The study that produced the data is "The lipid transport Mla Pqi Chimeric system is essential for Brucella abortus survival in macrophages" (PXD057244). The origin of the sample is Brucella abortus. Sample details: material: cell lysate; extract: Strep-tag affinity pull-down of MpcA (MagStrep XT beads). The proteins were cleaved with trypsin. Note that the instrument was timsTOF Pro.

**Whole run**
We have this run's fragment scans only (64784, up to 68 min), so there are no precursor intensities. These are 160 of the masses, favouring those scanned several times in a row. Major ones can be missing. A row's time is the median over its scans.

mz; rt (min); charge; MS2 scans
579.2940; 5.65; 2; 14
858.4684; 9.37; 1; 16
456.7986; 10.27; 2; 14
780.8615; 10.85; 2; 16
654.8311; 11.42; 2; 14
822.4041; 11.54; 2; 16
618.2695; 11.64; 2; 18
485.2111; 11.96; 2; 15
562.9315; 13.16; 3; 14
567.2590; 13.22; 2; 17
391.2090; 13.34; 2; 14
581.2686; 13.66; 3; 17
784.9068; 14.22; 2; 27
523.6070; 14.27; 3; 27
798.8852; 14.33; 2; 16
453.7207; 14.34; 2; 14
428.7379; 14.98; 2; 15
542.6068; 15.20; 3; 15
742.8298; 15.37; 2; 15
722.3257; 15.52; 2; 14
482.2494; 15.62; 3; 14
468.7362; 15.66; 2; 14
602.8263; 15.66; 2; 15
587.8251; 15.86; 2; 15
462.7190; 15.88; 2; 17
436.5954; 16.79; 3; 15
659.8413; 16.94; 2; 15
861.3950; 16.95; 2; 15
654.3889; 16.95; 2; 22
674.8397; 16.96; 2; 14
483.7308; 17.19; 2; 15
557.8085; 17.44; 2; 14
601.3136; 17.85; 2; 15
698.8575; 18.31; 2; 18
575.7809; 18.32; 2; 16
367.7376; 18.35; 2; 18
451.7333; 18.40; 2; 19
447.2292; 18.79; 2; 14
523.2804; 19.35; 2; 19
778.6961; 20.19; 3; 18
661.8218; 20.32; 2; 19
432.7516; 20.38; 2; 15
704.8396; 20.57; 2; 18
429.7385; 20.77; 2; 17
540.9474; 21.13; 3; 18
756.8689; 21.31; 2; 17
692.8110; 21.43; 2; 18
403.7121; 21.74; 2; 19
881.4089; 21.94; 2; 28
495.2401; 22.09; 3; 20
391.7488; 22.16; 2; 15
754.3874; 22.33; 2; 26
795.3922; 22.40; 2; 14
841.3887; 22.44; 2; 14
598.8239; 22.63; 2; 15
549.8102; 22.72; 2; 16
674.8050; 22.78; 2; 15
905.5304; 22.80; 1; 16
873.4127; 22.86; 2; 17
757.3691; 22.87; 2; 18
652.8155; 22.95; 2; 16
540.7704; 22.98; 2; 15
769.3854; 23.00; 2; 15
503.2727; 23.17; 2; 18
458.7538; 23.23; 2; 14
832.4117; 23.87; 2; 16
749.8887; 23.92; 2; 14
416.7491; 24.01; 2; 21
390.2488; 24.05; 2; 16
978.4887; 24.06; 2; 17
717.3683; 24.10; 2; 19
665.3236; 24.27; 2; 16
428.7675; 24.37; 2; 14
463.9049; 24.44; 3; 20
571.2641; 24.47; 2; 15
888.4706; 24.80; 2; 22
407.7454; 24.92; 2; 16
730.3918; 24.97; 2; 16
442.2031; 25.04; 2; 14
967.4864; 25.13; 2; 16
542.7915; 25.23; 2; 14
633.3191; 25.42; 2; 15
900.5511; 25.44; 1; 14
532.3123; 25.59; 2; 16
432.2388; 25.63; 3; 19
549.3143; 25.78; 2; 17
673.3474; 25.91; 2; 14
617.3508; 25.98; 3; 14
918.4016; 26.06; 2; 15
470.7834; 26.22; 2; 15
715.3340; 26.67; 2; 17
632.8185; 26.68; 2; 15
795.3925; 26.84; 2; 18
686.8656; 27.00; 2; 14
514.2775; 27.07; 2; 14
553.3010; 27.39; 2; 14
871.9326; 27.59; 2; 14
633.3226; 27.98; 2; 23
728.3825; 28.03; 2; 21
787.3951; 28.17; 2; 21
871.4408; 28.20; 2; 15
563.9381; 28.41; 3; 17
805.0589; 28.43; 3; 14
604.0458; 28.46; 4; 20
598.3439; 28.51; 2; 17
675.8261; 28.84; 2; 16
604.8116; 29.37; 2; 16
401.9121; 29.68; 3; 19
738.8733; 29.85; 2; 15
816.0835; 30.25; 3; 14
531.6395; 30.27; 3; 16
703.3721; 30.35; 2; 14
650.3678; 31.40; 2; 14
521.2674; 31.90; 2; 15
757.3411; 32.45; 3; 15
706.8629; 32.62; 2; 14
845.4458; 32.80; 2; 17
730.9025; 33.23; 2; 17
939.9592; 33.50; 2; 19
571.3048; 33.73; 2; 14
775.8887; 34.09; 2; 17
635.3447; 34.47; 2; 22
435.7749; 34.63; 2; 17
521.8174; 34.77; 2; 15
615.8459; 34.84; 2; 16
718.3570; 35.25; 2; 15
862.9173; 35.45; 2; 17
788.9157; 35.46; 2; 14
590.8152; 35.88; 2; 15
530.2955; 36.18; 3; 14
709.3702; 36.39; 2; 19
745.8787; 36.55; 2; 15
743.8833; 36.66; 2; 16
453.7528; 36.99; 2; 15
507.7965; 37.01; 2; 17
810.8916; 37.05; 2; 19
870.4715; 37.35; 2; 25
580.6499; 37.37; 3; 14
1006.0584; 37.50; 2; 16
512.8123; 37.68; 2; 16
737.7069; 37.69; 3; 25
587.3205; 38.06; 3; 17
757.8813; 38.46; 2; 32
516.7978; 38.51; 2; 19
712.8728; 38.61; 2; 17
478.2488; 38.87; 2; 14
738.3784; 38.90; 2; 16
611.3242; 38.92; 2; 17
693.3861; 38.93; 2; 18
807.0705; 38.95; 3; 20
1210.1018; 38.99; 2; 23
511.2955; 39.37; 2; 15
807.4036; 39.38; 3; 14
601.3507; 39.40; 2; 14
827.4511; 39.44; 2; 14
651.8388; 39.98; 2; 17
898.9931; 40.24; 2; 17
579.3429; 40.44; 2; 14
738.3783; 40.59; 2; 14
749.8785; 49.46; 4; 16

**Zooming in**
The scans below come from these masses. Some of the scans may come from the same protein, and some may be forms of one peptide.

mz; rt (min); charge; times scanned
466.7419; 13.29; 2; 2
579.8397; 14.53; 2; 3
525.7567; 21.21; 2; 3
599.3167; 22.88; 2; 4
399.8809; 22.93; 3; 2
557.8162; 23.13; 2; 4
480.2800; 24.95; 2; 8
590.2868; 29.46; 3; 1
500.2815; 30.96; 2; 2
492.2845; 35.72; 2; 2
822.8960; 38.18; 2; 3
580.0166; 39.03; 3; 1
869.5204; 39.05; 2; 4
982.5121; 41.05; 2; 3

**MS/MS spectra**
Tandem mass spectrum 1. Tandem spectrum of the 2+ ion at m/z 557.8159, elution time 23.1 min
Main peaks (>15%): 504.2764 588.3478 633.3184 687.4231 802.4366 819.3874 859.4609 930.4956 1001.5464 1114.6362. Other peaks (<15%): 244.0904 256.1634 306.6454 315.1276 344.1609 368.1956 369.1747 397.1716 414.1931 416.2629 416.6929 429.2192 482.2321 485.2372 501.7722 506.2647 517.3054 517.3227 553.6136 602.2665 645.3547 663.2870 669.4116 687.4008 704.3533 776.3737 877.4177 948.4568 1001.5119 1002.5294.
Peptide: IAAGDVATLQR (0.99)
Labelled peaks:
ion	m/z
y3	416.2629
y4	517.3054
y5	588.3478
y6	687.4231
y7	802.4366
y8	859.4609
y9	930.4956
y10	1001.5464
b3	256.1634
y6-H2O	669.4116
internal-AGD	244.0904
internal-AAGD	315.1276

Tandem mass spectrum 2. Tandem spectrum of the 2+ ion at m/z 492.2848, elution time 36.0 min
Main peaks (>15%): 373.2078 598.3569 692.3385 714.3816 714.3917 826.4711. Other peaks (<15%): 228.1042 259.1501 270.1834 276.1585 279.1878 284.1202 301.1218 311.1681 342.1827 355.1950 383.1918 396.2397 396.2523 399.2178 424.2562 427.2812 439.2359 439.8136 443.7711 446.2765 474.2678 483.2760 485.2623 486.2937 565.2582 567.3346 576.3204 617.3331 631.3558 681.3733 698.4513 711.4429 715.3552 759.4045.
Peptide: GVIPMIPEK (0.99)
Labelled peaks:
ion	m/z
y2	276.1585
y3	373.2078
y4	486.2937
y5	617.3331
y6	714.3816
b3	270.1834
y3-H2O	355.1950
p-H2O++	483.2760
internal-IPM	342.1827
internal-PMIP	439.2359

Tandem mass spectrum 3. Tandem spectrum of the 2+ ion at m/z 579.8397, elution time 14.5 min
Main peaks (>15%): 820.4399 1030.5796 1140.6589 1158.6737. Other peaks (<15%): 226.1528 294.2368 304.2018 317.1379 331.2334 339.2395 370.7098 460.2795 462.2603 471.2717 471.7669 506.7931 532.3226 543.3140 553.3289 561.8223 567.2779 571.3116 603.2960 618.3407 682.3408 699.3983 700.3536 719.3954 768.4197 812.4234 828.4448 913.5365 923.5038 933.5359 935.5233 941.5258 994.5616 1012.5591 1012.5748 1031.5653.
Peptide: KPLTTSAELAK (0.99)
Labelled peaks:
ion	m/z
y3	331.2334
y4	460.2795
y6	618.3407
y7	719.3954
y8	820.4399
y9	933.5359
y10	1030.5796
b2	226.1528
b3	339.2395
b7	699.3983
b8	828.4448
b9	941.5258
b9++	471.2717
b10	1012.5748
b10++	506.7931
b9-H2O	923.5038
b9-H2O++	462.2603
b10-H2O	994.5616
a9	913.5365
p	1158.6737
internal-PLTTSA	571.3116

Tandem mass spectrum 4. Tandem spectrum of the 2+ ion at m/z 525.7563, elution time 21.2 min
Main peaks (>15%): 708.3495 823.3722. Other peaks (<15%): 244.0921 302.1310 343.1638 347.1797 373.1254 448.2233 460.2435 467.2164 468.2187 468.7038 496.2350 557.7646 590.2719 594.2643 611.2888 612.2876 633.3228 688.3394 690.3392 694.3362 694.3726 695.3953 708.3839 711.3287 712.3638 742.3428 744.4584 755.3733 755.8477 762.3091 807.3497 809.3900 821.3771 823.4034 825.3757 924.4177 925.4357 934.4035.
Peptide: VQDPYC[Carbamidomethyl]IR (0.90)
Labelled peaks:
ion	m/z
y4	611.2888
y5	708.3495
y6	823.3722
b3	343.1638
y4-NH3	594.2643
y7-NH3	934.4035
y7-H2O++	467.2164
internal-QD	244.0921

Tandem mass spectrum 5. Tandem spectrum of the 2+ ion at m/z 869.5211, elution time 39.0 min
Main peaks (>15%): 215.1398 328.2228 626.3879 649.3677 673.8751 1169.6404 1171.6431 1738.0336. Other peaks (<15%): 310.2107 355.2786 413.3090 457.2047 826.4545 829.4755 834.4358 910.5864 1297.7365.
Peptide: TIILKPGSVPLETLEK (0.90)
Labelled peaks:
ion	m/z
y7	829.4755
y11	1169.6404
y12	1297.7365
y12++	649.3677
b2	215.1398
b3	328.2228
b3-H2O	310.2107
p	1738.0336

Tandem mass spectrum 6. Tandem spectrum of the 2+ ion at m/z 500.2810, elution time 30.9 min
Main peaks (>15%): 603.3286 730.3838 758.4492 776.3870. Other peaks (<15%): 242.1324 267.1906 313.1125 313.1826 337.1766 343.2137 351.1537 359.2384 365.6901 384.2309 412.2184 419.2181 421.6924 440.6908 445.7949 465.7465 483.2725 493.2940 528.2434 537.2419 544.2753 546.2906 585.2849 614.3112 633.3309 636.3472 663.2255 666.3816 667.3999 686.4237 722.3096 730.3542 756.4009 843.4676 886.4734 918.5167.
Peptide: GVIPM[Oxidation]IPEK (0.90)
Labelled peaks:
ion	m/z
y5	633.3309
y6	730.3838
y6++	365.6901
y7	843.4676
y6-CH4SO	666.3816

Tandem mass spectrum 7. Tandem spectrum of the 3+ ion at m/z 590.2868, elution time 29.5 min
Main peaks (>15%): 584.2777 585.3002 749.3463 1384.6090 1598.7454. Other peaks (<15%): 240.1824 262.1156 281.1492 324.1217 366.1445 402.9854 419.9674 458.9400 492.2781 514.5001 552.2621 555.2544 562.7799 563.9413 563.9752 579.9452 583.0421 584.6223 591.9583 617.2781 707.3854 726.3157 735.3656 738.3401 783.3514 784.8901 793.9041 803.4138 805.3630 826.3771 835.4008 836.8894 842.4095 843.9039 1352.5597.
Peptide: VATLEEDRYMADDLK (0.90)
Labelled peaks:
ion	m/z
y5++	281.1492
y11	1384.6090
y12++	749.3463
y13	1598.7454
y14++	835.4008
y9-NH3++	555.2544
y14-H2O++	826.3771
p-H2O+++	584.2777
p-NH3+++	584.6223

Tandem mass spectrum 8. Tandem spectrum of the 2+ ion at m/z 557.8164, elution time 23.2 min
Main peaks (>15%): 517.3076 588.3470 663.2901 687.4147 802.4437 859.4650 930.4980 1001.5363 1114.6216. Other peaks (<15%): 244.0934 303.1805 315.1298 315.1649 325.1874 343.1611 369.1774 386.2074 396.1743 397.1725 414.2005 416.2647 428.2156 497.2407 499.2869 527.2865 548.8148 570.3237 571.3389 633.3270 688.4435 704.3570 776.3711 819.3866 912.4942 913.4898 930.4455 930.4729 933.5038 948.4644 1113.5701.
Same precursor as scan 1 and at about the same time. Shared peaks include that scan's y3, y4, y5, y6, y7, y8, y9 and y10.
Peptide: IAAGDVATLQR (0.99)
Labelled peaks:
ion	m/z
y2	303.1805
y3	416.2647
y4	517.3076
y5	588.3470
y6	687.4147
y7	802.4437
y8	859.4650
y9	930.4980
y10	1001.5363
b5	428.2156
b6	527.2865
y9-H2O	912.4942
y9-NH3	913.4898
a6	499.2869
p-H2O++	548.8148
p	1114.6216
internal-AGD	244.0934
internal-AAGD	315.1298
internal-AGDV	343.1611

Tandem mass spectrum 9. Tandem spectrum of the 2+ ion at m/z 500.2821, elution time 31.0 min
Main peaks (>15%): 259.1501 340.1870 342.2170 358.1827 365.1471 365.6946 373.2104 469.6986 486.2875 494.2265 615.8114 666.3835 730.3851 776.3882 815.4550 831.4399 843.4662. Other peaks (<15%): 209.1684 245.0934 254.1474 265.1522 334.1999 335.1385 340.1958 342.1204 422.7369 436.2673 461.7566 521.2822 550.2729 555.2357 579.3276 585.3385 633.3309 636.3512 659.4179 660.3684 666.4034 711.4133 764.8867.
Same precursor as scan 6 and at about the same time. The peaks in common include that scan's y5, y6, y6++ and y7.
Peptide: GVIPM[Oxidation]IPEK (0.99)
Labelled peaks:
ion	m/z
y3	373.2104
y4	486.2875
y5	633.3309
y6	730.3851
y6++	365.6946
y7	843.4662
y6-CH4SO	666.3835
internal-IPE	340.1870
internal-IPM[Oxidation]	358.1827

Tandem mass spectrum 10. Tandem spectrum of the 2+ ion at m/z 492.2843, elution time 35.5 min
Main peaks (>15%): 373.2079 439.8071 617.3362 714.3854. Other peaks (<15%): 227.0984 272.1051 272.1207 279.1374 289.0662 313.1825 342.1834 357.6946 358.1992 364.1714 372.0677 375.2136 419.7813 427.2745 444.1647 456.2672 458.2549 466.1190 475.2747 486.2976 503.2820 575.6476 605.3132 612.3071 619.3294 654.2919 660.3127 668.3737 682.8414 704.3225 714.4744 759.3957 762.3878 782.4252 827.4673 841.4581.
The same precursor as scan 2. The peaks in common include scan 2's y3, y4, y5 and y6.
Peptide: GVIPMIPEK (0.99)
Labelled peaks:
ion	m/z
y3	373.2079
y4	486.2976
y5	617.3362
y6	714.3854
y6++	357.6946
y7	827.4673
internal-IPM	342.1834

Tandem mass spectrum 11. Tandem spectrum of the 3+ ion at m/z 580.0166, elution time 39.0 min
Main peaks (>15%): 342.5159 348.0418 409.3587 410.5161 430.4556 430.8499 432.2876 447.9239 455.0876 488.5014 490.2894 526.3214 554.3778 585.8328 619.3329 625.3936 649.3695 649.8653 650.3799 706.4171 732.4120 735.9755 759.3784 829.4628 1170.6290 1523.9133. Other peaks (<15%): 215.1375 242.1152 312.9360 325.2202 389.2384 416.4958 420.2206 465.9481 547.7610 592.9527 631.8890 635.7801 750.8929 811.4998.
The same neutral mass as scan 5, in a different charge state and at about the same time. Recurring here: that scan's b2, y7 and y12++.
Peptide: TIILKPGSVPLETLEK (0.90)
Labelled peaks:
ion	m/z
y3	389.2384
y4	490.2894
y5	619.3329
y6	732.4120
y7	829.4628
y12++	649.3695
y14	1523.9133
b2	215.1375
b6-NH3++	325.2202
internal-PGS	242.1152
y12++ M+1	649.8653

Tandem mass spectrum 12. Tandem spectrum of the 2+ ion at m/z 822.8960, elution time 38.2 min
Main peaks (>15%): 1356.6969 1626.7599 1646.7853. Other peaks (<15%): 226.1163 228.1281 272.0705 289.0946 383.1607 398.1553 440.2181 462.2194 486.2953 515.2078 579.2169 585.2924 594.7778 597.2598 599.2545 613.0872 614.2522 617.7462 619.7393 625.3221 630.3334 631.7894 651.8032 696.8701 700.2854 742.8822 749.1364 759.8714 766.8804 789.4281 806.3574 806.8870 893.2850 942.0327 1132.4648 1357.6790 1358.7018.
Peptide: C[Carbamidomethyl]QPQVDGAC[Carbamidomethyl]LDILR (0.90)
Labelled peaks:
ion	m/z
y6	789.4281
y11++	630.3334
y12	1356.6969
y13++	742.8822
b2	289.0946
b2-NH3	272.0705
internal-PQVD	440.2181

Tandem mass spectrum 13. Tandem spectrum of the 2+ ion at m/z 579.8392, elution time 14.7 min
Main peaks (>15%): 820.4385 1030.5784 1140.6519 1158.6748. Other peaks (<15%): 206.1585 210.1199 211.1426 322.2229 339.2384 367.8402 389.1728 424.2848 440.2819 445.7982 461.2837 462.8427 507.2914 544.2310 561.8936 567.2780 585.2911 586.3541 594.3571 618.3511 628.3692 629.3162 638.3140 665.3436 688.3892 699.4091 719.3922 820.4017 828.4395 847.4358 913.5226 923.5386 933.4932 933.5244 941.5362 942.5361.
Same precursor as scan 3 and at about the same time. The peaks in common include that scan's b7, b8, b9, y6, y7, y8, y9 and y10.
Peptide: KPLTTSAELAK (0.99)
Labelled peaks:
ion	m/z
y6	618.3511
y7	719.3922
y8	820.4385
y9	933.5244
y10	1030.5784
b3	339.2384
b4	440.2819
b6	628.3692
b7	699.4091
b8	828.4395
b9	941.5362
p	1158.6748

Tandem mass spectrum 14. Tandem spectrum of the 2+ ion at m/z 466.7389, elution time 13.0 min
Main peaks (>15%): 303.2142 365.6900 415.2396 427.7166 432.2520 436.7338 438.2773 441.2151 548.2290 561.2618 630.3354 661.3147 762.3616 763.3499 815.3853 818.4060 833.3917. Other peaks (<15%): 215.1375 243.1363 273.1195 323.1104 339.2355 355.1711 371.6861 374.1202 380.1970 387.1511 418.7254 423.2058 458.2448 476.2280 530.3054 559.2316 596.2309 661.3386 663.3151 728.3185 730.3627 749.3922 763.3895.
Peptide: VATLEEDR (0.99)
Labelled peaks:
ion	m/z
y4	548.2290
y5	661.3147
y6	762.3616
y7	833.3917
y2-NH3	273.1195
y7-H2O	815.3853
internal-EED	374.1202

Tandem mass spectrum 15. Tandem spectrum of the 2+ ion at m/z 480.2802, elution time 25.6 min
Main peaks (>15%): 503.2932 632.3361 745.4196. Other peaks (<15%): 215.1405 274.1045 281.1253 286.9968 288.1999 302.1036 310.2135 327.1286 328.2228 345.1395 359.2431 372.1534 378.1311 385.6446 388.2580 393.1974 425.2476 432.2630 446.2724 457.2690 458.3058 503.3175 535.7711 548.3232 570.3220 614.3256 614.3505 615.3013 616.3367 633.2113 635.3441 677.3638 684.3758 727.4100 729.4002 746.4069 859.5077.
Peptide: TLLEGSAIR (0.99)
Labelled peaks:
ion	m/z
y2	288.1999
y3	359.2431
y4	446.2724
y5	503.2932
y6	632.3361
y7	745.4196
b2	215.1405
b3	328.2228
b4	457.2690
y6-H2O	614.3256
y7-H2O	727.4100
b3-H2O	310.2135
internal-EGS	274.1045
internal-EGSA	345.1395

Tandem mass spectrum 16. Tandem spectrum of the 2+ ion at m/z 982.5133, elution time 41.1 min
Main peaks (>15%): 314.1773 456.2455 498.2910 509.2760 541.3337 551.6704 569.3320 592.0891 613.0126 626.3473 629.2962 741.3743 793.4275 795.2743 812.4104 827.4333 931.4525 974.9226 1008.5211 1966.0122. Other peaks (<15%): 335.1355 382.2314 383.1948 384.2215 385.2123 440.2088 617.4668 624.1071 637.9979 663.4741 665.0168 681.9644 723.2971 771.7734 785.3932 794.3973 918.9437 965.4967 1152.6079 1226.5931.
Peptide: IAEIAAGDAPVYGINTGFGK (0.90)
Labelled peaks:
ion	m/z
y5	509.2760
y8	793.4275
y11	1152.6079
b3	314.1773
b5	498.2910
b6	569.3320
b7	626.3473
b8	741.3743
b9	812.4104
b11	1008.5211
b9-H2O	794.3973
a6	541.3337
internal-DAPV	383.1948

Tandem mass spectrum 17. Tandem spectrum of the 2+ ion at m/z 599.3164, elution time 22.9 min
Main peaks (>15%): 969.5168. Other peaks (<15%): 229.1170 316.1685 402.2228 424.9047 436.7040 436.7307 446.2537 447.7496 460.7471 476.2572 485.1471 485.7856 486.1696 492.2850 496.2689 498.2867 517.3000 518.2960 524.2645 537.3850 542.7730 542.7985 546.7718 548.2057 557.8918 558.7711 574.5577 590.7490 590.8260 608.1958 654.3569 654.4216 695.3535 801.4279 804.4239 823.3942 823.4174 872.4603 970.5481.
Peptide: IDPAFHAGIEK (0.99)
Labelled peaks:
ion	m/z
y4	446.2537
y5	517.3000
y6	654.3569
y7	801.4279
y8	872.4603
y8++	436.7307
y9	969.5168
y10++	542.7730
b2	229.1170
y9-H2O++	476.2572

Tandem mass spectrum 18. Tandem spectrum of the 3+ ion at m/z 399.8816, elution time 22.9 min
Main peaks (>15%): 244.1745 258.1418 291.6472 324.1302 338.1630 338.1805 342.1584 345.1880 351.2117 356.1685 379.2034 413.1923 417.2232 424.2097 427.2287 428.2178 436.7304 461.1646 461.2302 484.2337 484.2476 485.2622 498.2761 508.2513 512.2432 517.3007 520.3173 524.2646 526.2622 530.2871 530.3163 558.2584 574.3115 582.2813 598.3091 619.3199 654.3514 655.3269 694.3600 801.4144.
The same neutral mass as scan 17, in a different charge state and at about the same time. The peaks in common include that scan's y5, y6, y7 and y8++.
Peptide: IDPAFHAGIEK (0.99)
Labelled peaks:
ion	m/z
y5	517.3007
y6	654.3514
y7	801.4144
y8++	436.7304
y9++	485.2622
b10++	526.2622
y2-H2O	258.1418
y8-NH3++	428.2178
b4-H2O	379.2034
internal-AFH	356.1685
internal-FHAG	413.1923

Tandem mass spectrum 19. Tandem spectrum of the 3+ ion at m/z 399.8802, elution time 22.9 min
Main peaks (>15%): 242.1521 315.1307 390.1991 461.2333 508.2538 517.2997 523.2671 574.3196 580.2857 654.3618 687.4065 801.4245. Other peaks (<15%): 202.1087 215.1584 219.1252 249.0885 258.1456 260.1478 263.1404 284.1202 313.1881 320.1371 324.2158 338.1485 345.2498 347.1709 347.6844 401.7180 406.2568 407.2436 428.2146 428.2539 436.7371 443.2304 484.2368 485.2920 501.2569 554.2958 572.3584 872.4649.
Same neutral mass as scan 17, in a different charge state and at about the same time. The peaks in common include that scan's y5, y6, y7, y8 and y8++.
Peptide: IDPAFHAGIEK (0.90)
Labelled peaks:
ion	m/z
y5	517.2997
y6	654.3618
y7	801.4245
y8	872.4649
y8++	436.7371
y2-H2O	258.1456
y4-H2O	428.2539
Apparently also in the isolation window: LLLAGADK/2 at m/z 400.75, with y4 390.1991, y5 461.2333, y6 574.3196, y7 687.4065

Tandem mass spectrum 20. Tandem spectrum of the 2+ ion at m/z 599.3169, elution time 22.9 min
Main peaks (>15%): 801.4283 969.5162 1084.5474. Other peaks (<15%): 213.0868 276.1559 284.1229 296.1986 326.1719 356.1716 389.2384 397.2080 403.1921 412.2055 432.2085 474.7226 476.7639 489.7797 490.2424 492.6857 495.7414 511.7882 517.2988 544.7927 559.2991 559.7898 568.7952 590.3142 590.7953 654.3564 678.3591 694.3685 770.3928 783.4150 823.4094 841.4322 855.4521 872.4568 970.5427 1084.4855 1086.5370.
Same neutral mass as scan 19, at another charge and at about the same time. Recurring here: that scan's y5, y6, y7 and y8.
Peptide: IDPAFHAGIEK (0.99)
Labelled peaks:
ion	m/z
y2	276.1559
y3	389.2384
y5	517.2988
y6	654.3564
y7	801.4283
y8	872.4568
y9	969.5162
y10	1084.5474
b3	326.1719
b4	397.2080
y7-H2O	783.4150
p-H2O++	590.3142
internal-DP	213.0868
internal-DPA	284.1229
internal-AFH	356.1716

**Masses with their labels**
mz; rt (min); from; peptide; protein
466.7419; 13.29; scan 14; VATLEEDR; hutH
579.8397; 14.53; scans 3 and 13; KPLTTSAELAK; hutH
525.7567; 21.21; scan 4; VQDPYC[Carbamidomethyl]IR; hutH
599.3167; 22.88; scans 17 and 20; IDPAFHAGIEK; hutH
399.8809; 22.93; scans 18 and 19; IDPAFHAGIEK; hutH
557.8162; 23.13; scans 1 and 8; IAAGDVATLQR; hutH
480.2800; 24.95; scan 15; TLLEGSAIR; hutH
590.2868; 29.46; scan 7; VATLEEDRYMADDLK; hutH
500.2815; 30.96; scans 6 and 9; GVIPM[Oxidation]IPEK; hutH
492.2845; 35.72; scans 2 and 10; GVIPMIPEK; hutH
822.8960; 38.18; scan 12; C[Carbamidomethyl]QPQVDGAC[Carbamidomethyl]LDILR; hutH
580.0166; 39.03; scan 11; TIILKPGSVPLETLEK; hutH
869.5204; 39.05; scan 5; TIILKPGSVPLETLEK; hutH
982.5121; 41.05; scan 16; IAEIAAGDAPVYGINTGFGK; hutH

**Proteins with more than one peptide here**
- Scans 1, 2, 3, 4, 5, 6, 7, 8, 9, 10, 11, 12, 13, 14, 15, 16, 17, 18, 19 and 20: 11 peptides of Histidine ammonia-lyase (hutH, Q579E8). These scans cover residues 2-17, 27-37, 42-61, 67-77, 129-137, 258-266, 276-297, 453-463 and 472-486 of its 511 residues.